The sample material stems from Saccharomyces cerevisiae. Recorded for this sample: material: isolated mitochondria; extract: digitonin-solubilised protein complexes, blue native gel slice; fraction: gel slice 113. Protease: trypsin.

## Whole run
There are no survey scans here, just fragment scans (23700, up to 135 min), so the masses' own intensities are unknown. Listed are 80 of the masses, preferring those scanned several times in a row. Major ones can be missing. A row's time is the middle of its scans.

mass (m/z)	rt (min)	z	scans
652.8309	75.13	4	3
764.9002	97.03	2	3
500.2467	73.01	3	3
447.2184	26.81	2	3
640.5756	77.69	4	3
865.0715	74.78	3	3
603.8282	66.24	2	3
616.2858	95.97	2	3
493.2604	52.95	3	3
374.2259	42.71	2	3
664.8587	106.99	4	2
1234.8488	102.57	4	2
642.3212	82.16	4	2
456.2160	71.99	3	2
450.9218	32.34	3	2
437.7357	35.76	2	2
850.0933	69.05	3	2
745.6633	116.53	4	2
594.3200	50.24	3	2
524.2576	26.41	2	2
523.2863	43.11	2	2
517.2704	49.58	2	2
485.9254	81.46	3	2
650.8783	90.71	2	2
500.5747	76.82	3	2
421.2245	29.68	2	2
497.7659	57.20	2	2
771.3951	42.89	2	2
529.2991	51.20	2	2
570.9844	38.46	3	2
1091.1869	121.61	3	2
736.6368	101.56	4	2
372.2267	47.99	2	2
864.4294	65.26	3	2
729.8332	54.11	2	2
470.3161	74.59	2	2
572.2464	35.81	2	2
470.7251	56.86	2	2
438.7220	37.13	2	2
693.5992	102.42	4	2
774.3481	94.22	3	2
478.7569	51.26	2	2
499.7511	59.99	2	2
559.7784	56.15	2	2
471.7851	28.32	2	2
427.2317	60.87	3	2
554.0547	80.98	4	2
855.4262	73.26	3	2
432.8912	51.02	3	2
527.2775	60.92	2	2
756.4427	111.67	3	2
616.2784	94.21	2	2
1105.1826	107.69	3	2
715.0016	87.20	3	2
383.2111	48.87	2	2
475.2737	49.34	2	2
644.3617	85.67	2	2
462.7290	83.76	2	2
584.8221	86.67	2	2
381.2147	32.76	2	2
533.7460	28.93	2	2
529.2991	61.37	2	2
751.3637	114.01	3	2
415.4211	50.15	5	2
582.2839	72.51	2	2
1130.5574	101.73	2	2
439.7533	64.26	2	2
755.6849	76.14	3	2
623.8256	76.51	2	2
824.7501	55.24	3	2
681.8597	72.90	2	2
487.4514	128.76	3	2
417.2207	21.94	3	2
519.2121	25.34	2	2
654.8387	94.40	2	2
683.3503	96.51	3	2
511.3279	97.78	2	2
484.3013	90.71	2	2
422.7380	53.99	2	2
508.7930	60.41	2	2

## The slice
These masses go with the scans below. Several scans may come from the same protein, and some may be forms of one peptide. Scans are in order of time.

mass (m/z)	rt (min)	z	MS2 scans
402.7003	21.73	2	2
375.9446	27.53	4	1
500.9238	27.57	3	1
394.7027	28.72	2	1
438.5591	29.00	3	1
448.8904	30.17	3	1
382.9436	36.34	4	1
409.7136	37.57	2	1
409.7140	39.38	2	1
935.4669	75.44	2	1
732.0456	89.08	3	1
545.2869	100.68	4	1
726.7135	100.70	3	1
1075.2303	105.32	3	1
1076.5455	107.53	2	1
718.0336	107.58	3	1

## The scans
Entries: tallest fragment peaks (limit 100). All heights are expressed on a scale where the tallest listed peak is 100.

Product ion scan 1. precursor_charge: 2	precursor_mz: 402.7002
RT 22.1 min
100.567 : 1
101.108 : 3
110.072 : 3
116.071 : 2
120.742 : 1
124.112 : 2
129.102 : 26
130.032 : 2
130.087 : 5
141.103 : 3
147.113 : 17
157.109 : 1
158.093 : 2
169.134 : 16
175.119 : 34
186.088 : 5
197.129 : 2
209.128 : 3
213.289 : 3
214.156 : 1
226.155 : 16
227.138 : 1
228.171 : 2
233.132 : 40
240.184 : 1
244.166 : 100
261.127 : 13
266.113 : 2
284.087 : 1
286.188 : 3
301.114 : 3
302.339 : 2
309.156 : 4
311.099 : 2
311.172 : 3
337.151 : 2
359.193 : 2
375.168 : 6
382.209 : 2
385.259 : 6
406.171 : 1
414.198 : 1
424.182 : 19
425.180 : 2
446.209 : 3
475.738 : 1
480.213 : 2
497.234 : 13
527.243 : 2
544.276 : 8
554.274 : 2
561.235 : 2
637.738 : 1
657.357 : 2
Annotation: 101.108 K immonium | 129.102 y1-H2O+ | 130.087 y1-NH3+ | 147.113 y1+ | 158.093 internal-NA-CO | 186.088 internal-NA | 197.129 b2-CH4SO+ | 226.155 y2-H2O+ | 227.138 y2-NH3+ | 233.132 a2+ | 244.166 y2+ | 261.127 b2+ | 301.114 internal-NAD | 311.172 b3-CH4SO+ | 359.193 y3+ | 375.168 b3+ | 382.209 b4-CH4SO+ | 414.198 internal-INAD | 446.209 b4+ | 497.234 b5-CH4SO+ | 527.243 y5-NH3+ | 544.276 y5+ | 561.235 b5+ | 657.357 y6+
Assignment: M[Oxidation]INADPK
Assignment confidence: 0.99
From: Cysteine desulfurase, mitochondrial (NFS1, P25374)

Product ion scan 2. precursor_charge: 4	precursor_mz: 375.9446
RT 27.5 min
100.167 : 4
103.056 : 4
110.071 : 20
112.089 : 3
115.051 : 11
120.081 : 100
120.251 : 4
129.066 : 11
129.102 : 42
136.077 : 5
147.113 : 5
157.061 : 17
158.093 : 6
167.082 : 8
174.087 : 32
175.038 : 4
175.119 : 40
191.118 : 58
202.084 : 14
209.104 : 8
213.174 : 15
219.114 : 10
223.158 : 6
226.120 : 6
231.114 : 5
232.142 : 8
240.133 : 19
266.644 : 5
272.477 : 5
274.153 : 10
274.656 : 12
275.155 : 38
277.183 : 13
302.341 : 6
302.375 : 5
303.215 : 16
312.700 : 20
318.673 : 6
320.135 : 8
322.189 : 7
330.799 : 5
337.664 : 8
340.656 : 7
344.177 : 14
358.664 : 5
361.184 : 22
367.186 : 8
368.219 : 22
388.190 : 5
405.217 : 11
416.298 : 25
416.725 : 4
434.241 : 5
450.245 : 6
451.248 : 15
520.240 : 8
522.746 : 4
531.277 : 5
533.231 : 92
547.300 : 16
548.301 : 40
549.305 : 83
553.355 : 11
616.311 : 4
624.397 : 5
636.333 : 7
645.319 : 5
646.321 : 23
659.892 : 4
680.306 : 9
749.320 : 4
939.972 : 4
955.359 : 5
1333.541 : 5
Annotation: 110.071 H immonium | 112.089 R-NH3 immonium | 120.081 F immonium | 158.093 y1-NH3+ | 175.119 y1+ | 240.133 b2-H2O+ | 277.183 y4++ | 303.215 y2+ | 312.700 y5++ | 322.189 internal-AHI | 368.219 y6-NH3++ | 388.190 b3-NH3+ | 405.217 b3+ | 416.298 y3+ | 434.241 y7++ | 450.245 internal-QAHI | 520.240 b4+ | 553.355 y4+ | 624.397 y5+ | 749.320 b6+
Assignment: KEFDNDQAHIKR
Assignment confidence: 0.99
From: Cysteine desulfurase, mitochondrial (NFS1, P25374)

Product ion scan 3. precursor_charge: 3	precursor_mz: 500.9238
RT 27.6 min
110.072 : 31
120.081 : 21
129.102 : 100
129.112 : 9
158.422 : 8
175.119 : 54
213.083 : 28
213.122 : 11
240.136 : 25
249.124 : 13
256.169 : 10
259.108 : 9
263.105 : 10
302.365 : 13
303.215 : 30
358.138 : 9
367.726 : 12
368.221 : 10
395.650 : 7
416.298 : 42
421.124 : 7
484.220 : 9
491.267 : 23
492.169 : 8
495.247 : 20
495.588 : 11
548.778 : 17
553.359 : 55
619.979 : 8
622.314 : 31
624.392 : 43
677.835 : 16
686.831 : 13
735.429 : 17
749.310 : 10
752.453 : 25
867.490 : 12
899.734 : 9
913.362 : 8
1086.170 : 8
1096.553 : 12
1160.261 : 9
The same neutral mass as scan 2, in a different charge state and at about the same time. Recurring here: scan 2's b6+, y1+, y2+, y3+, y4+ and y5+.
Annotation: 110.072 H immonium | 120.081 F immonium | 129.112 R immonium | 175.119 y1+ | 240.136 b2-H2O+ | 263.105 internal-FD | 303.215 y2+ | 358.138 internal-NDQ | 368.221 y6-NH3++ | 416.298 y3+ | 491.267 y8++ | 492.169 internal-FDND | 495.247 prec-NH3+++ | 548.778 y9++ | 553.359 y4+ | 622.314 y10++ | 624.392 y5+ | 677.835 y11-H2O++ | 686.831 y11++ | 735.429 y6-NH3+ | 749.310 b6+ | 752.453 y6+ | 867.490 y7+ | 1096.553 y9+
Assignment: KEFDNDQAHIKR
Assignment confidence: 0.99
From: Cysteine desulfurase, mitochondrial (NFS1, P25374)

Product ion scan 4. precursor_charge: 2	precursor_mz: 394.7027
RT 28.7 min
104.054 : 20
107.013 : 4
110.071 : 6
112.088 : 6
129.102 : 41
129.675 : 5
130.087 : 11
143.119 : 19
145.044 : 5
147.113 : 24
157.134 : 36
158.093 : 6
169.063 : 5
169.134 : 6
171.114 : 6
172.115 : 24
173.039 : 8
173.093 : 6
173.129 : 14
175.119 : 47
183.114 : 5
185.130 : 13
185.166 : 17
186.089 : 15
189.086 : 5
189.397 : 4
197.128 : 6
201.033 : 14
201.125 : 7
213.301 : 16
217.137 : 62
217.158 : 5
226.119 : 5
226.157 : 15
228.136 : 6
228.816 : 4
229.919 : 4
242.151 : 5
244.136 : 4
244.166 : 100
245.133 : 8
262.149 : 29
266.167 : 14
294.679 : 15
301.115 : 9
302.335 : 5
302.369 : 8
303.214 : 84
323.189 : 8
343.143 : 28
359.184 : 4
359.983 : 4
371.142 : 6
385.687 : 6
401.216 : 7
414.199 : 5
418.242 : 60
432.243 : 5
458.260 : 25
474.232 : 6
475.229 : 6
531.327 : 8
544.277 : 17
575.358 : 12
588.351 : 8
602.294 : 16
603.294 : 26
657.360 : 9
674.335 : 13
Against scan 1, this peptide measures about 16.00 Da lighter. Recurring here: that scan's y1+, y2+, y5+ and y6+. Shifted by that mass: that scan's b2+ to 245.133.
Annotation: 104.054 M immonium | 129.102 y1-H2O+ | 130.087 y1-NH3+ | 147.113 y1+ | 217.137 a2+ | 226.157 y2-H2O+ | 244.166 y2+ | 245.133 b2+ | 301.115 internal-NAD | 414.199 internal-INAD | 544.277 y5+ | 657.360 y6+
Assignment: MINADPK
Assignment confidence: 0.80
From: Cysteine desulfurase, mitochondrial (NFS1, P25374), if the peptide is right

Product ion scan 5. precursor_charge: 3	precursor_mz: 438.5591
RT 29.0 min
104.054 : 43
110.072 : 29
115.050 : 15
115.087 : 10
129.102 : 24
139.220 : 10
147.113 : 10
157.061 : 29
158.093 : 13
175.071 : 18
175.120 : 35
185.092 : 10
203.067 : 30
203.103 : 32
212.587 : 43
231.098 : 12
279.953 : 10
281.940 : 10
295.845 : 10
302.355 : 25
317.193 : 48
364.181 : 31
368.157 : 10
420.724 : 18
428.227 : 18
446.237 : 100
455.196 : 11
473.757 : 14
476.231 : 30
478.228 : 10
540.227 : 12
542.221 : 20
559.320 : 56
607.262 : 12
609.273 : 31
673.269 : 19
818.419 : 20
Annotation: 110.072 H immonium | 158.093 y1-NH3+ | 175.120 y1+ | 203.103 a2+ | 231.098 b2+ | 317.193 y3+ | 368.157 b3+ | 428.227 y4-H2O+ | 446.237 y4+ | 473.757 y8++ | 559.320 y5+ | 818.419 y7+
Assignment: TEHKC[Carbamidomethyl]VLEAAR
Assignment confidence: 0.99
From: Cysteine desulfurase, mitochondrial (NFS1, P25374)

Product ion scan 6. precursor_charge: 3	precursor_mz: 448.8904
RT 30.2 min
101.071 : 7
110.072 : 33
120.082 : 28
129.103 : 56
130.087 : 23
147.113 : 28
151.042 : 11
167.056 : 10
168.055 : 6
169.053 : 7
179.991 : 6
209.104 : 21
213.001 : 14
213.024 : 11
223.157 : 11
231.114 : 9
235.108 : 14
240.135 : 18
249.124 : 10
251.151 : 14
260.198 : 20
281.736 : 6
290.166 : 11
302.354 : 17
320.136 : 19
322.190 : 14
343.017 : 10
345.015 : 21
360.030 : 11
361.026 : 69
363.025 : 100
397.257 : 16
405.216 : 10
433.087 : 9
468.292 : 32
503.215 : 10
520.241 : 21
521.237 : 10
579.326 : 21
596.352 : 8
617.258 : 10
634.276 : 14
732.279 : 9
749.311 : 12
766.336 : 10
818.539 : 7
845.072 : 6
Against scan 2, the neutral mass is about 156.10 Da lighter. Recurring here: that scan's b3+, b4+ and b6+. Shifted by that mass: scan 2's y2+ to 147.113 (y1+ here), y3+ to 260.198 (y2+ here), y4+ to 397.257 (y3+ here), y5+ to 468.292 (y4+ here).
Annotation: 101.071 Q immonium | 110.072 H immonium | 120.082 F immonium | 129.103 y1-H2O+ | 130.087 y1-NH3+ | 147.113 y1+ | 240.135 b2-H2O+ | 260.198 y2+ | 290.166 y5-NH3++ | 322.190 internal-AHI | 397.257 y3+ | 405.216 b3+ | 468.292 y4+ | 503.215 b4-NH3+ | 520.241 b4+ | 579.326 y5-NH3+ | 596.352 y5+ | 617.258 b5-NH3+ | 732.279 b6-NH3+ | 749.311 b6+
Assignment: KEFDNDQAHIK
Assignment confidence: 0.99
From: Cysteine desulfurase, mitochondrial (NFS1, P25374)

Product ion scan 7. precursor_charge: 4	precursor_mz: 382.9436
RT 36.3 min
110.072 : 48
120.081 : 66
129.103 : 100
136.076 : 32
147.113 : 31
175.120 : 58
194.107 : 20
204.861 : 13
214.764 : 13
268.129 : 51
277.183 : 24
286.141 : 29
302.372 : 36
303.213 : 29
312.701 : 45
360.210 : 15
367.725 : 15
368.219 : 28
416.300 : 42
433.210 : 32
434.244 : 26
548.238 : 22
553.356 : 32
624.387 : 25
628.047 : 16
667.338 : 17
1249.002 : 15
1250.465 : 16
Compared with scan 3, this peptide measures about 28.00 Da heavier. The peaks in common include that scan's y1+, y2+, y3+, y4+ and y5+.
Annotation: 110.072 H immonium | 120.081 F immonium | 129.103 a1+ | 175.120 y1+ | 268.129 b2-H2O+ | 277.183 y4++ | 286.141 b2+ | 303.213 y2+ | 312.701 y5++ | 368.219 y6-NH3++ | 416.300 y3+ | 433.210 b3+ | 434.244 y7++ | 548.238 b4+ | 553.356 y4+ | 624.387 y5+
Assignment: [Formyl]-KEFDNDQAHIKR
Assignment confidence: 0.55
From: Cysteine desulfurase, mitochondrial (NFS1, P25374), if the peptide is right

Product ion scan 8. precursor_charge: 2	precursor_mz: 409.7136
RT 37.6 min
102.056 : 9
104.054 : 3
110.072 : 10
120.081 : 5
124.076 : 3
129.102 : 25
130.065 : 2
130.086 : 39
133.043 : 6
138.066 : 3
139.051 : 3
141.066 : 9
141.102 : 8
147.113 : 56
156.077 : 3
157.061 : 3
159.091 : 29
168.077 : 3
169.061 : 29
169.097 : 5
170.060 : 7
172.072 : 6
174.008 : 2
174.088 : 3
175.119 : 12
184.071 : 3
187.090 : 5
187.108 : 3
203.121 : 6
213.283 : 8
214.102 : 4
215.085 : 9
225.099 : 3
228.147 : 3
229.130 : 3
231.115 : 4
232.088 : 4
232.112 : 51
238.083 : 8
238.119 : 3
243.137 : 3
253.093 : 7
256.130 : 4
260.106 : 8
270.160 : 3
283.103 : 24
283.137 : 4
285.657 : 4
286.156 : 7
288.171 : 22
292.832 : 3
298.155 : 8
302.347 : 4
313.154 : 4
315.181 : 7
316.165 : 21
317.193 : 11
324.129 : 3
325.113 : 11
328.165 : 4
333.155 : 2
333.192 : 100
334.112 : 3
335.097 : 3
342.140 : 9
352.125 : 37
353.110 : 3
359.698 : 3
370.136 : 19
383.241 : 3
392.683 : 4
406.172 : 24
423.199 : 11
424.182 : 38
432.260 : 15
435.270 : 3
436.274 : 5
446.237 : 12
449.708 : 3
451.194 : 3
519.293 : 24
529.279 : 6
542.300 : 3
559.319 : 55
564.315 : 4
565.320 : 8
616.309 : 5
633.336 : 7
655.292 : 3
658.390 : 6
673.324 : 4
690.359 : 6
Against scan 5, the neutral mass is about 495.24 Da lighter. The peaks in common include that scan's y1+, y3+, y4+ and y5+.
Annotation: 102.056 E immonium | 133.043 a1+ | 175.119 y1+ | 228.147 y2-H2O+ | 229.130 y2-NH3+ | 232.112 a2+ | 260.106 b2+ | 317.193 y3+ | 446.237 y4+ | 542.300 y5-NH3+ | 559.319 y5+ | 658.390 y6+
Assignment: C[Carbamidomethyl]VLEAAR
Assignment confidence: 0.98
From: Cysteine desulfurase, mitochondrial (NFS1, P25374)
Likely also present: EGNSVWK, charge 2, m/z 410.20; its peaks: 147.113 y1+ | 333.192 y2+ | 432.260 y3+ | 519.293 y4+ | 633.336 y5+ | 690.359 y6+

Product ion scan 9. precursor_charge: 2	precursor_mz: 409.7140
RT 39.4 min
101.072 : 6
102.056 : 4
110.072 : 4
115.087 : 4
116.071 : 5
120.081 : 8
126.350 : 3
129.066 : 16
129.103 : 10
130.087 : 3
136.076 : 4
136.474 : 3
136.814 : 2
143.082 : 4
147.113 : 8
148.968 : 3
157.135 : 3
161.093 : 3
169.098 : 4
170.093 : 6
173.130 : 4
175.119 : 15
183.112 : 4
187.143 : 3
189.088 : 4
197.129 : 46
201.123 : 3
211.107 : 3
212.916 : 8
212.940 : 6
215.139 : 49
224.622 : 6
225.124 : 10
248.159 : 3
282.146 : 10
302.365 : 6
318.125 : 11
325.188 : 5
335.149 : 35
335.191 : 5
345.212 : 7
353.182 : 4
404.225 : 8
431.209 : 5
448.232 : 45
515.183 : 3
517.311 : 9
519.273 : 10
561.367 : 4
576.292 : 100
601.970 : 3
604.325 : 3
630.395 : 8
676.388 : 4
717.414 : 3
Annotation: 101.072 internal-GA-CO | 102.056 a1+ | 129.066 internal-GA | 175.119 y1+ | 215.139 a2+ | 225.124 b2-H2O+ | 282.146 b3-H2O+ | 318.125 y2-NH3+ | 335.149 y2+ | 353.182 b4-H2O+ | 431.209 y3-NH3+ | 448.232 y3+ | 519.273 y4+ | 576.292 y5+
Assignment: EIGAIC[Carbamidomethyl]R
Assignment confidence: 0.99
From: Cysteine desulfurase, mitochondrial (NFS1, P25374)

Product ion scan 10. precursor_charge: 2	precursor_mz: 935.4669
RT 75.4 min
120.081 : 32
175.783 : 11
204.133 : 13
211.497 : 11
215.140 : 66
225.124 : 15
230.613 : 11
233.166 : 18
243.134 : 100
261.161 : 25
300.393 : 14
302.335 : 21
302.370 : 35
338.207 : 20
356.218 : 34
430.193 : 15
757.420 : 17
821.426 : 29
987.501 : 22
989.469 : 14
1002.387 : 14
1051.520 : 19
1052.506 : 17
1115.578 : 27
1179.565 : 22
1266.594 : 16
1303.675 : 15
Annotation: 120.081 F immonium | 215.140 a2+ | 225.124 b2-H2O+ | 233.166 internal-IF-CO | 243.134 b2+ | 261.161 internal-IF | 338.207 b3-H2O+ | 356.218 b3+ | 757.420 y7-CH4SO+ | 821.426 y7+ | 1051.520 y9+ | 1179.565 y11+ | 1266.594 y12+
Assignment: EIIFTSGATESNNM[Oxidation]VLK
Assignment confidence: 0.90
From: Cysteine desulfurase, mitochondrial (NFS1, P25374)

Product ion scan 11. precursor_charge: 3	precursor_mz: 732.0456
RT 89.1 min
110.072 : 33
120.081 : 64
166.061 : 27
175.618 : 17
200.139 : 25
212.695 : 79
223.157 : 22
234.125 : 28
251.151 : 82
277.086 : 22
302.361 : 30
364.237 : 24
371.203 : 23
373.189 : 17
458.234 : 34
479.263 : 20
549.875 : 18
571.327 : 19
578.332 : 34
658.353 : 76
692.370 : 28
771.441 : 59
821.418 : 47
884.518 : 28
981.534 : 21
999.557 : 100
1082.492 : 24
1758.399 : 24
Annotation: 110.072 H immonium | 223.157 a2+ | 251.151 b2+ | 277.086 internal-EM[Oxidation] | 364.237 b3+ | 371.203 y3+ | 458.234 y4+ | 479.263 b4+ | 571.327 y5+ | 578.332 b5+ | 658.353 y6+ | 692.370 b6+ | 771.441 y7+ | 821.418 b7+ | 884.518 y8+ | 981.534 y9-H2O+ | 999.557 y9+ | 1082.492 b9+
Assignment: IHIDVNEM[Oxidation]NIDLLSISSHK
Assignment confidence: 0.99
From: Cysteine desulfurase, mitochondrial (NFS1, P25374)

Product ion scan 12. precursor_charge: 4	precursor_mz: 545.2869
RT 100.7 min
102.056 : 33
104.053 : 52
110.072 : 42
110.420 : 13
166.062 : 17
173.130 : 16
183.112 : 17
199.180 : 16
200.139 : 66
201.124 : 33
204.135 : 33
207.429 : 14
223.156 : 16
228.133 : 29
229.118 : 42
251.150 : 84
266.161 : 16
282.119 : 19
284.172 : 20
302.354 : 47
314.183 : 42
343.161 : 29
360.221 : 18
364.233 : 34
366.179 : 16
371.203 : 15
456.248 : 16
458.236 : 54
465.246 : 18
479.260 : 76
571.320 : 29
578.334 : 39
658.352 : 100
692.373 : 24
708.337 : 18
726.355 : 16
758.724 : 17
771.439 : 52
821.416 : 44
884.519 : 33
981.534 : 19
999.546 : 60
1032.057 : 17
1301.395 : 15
Relative to scan 11, the neutral mass is about 16.00 Da lighter. The peaks in common include that scan's b7+, y3+, y4+, y5+, y6+, y7+, y8+ and y9+.
Annotation: 102.056 E immonium | 104.053 M immonium | 110.072 H immonium | 173.130 internal-LS-CO | 183.112 internal-LS-H2O | 200.139 internal-NI-CO | 201.124 internal-LS | 223.156 a2+ | 228.133 internal-NI | 229.118 internal-ID | 251.150 b2+ | 266.161 y2-H2O+ | 284.172 y2+ | 343.161 internal-VNE | 364.233 b3+ | 366.179 internal-HID | 371.203 y3+ | 456.248 internal-NIDL | 458.236 y4+ | 465.246 internal-HIDV | 479.260 b4+ | 571.320 y5+ | 578.334 b5+ | 658.352 y6+ | 692.373 b6+ | 771.439 y7+ | 821.416 b7+ | 884.519 y8+ | 981.534 y9-H2O+ | 999.546 y9+
Assignment: IHIDVNEMNIDLLSISSHK
Assignment confidence: 0.99
From: Cysteine desulfurase, mitochondrial (NFS1, P25374)

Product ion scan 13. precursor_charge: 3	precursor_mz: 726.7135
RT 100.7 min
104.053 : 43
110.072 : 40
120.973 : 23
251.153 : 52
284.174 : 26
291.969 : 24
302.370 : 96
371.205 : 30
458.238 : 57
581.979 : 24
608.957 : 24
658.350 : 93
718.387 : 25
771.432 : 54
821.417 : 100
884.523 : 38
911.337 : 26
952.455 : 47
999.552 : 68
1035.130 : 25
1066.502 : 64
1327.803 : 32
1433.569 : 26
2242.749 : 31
Same neutral mass as scan 12, at another charge and at about the same time. Shared peaks include that scan's b7+, y2+, y3+, y4+, y6+, y7+, y8+ and y9+.
Annotation: 104.053 M immonium | 110.072 H immonium | 251.153 b2+ | 284.174 y2+ | 371.205 y3+ | 458.238 y4+ | 658.350 y6+ | 771.432 y7+ | 821.417 b7+ | 884.523 y8+ | 952.455 b8+ | 999.552 y9+ | 1066.502 b9+
Assignment: IHIDVNEMNIDLLSISSHK
Assignment confidence: 0.99
From: Cysteine desulfurase, mitochondrial (NFS1, P25374)

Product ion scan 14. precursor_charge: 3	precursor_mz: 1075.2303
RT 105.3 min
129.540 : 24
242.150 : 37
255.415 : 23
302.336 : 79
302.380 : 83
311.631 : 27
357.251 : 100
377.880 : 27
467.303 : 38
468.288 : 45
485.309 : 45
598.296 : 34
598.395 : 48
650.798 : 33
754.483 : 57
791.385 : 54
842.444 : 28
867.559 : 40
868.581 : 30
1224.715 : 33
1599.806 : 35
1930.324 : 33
Annotation: 242.150 internal-IQ | 357.251 y3+ | 467.303 y4-H2O+ | 468.288 y4-NH3+ | 485.309 y4+ | 598.395 y5+ | 650.798 b11++ | 754.483 y7+ | 791.385 b14-H2O++ | 867.559 y8+ | 1224.715 y11+
Assignment: ELEDAIRPDTC[Carbamidomethyl]LVSVMAVNNEIGVIQPIK
Assignment confidence: 0.90
From: Cysteine desulfurase, mitochondrial (NFS1, P25374)

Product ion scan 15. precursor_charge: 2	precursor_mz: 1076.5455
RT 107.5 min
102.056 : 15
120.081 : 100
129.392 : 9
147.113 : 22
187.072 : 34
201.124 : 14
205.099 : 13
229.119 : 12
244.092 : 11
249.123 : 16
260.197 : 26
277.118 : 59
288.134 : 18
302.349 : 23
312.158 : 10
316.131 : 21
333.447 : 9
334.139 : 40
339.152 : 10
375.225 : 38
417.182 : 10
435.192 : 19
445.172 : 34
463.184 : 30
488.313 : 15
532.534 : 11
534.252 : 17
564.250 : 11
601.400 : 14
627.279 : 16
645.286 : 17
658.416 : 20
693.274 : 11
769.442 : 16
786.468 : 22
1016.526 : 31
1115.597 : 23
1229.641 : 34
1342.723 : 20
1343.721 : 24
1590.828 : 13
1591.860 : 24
Annotation: 102.056 a1+ | 120.081 F immonium | 147.113 y1+ | 187.072 b2+ | 201.124 internal-VT | 205.099 internal-GF | 229.119 internal-EV | 244.092 internal-DQ | 249.123 internal-TF | 260.197 y2+ | 277.118 internal-FE | 316.131 b3-H2O+ | 334.139 b3+ | 375.225 y3+ | 435.192 a4+ | 445.172 b4-H2O+ | 463.184 b4+ | 488.313 y4+ | 645.286 b6-H2O+ | 658.416 y6+ | 769.442 y7-NH3+ | 786.468 y7+ | 1016.526 y9+ | 1115.597 y10+ | 1229.641 y11+ | 1342.723 y12+ | 1343.721 y12+ isotope | 1590.828 y14+
Assignment: EGFEVTFLNVDDQGLIDLK
Assignment confidence: 0.99
From: Cysteine desulfurase, mitochondrial (NFS1, P25374)

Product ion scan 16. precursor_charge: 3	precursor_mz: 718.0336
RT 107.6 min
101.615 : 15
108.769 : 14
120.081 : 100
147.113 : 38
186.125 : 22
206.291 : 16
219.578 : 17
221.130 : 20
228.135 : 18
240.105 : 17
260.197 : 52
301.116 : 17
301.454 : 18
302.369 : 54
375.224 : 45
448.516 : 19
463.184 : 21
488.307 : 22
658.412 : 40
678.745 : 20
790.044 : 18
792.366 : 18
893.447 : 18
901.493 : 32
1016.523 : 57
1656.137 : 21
Same neutral mass as scan 15, in a different charge state and at about the same time. Recurring here: that scan's b4+, y1+, y2+, y3+, y4+, y6+ and y9+.
Annotation: 120.081 F immonium | 147.113 y1+ | 228.135 internal-LN | 260.197 y2+ | 301.116 internal-DQG | 375.224 y3+ | 463.184 b4+ | 488.307 y4+ | 658.412 y6+ | 901.493 y8+ | 1016.523 y9+
Assignment: EGFEVTFLNVDDQGLIDLK
Assignment confidence: 0.90
From: Cysteine desulfurase, mitochondrial (NFS1, P25374)

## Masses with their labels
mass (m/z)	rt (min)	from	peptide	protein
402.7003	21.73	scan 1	M[Oxidation]INADPK	NFS1
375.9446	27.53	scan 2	KEFDNDQAHIKR	NFS1
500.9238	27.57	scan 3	KEFDNDQAHIKR	NFS1
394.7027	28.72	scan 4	MINADPK (uncertain)	NFS1, if the peptide is right
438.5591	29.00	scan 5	TEHKC[Carbamidomethyl]VLEAAR	NFS1
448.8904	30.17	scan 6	KEFDNDQAHIK	NFS1
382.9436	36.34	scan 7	[Formyl]-KEFDNDQAHIKR (uncertain)	NFS1, if the peptide is right
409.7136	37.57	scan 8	C[Carbamidomethyl]VLEAAR	NFS1
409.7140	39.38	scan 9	EIGAIC[Carbamidomethyl]R	NFS1
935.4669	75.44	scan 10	EIIFTSGATESNNM[Oxidation]VLK	NFS1
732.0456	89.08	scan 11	IHIDVNEM[Oxidation]NIDLLSISSHK	NFS1
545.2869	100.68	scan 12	IHIDVNEMNIDLLSISSHK	NFS1
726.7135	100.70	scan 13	IHIDVNEMNIDLLSISSHK	NFS1
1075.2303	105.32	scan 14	ELEDAIRPDTC[Carbamidomethyl]LVSVMAVNNEIGVIQPIK	NFS1
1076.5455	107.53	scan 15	EGFEVTFLNVDDQGLIDLK	NFS1
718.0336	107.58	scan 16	EGFEVTFLNVDDQGLIDLK	NFS1

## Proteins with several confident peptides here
- Scans 1, 2, 3, 5, 6, 8, 9, 10, 11, 12, 13, 14, 15 and 16: 10 peptides of Cysteine desulfurase, mitochondrial (NFS1, P25374). These scans cover residues 154-177, 195-205, 210-264, 281-299 and 354-365 of its 497 residues. Scans 4 and 7 may belong here too.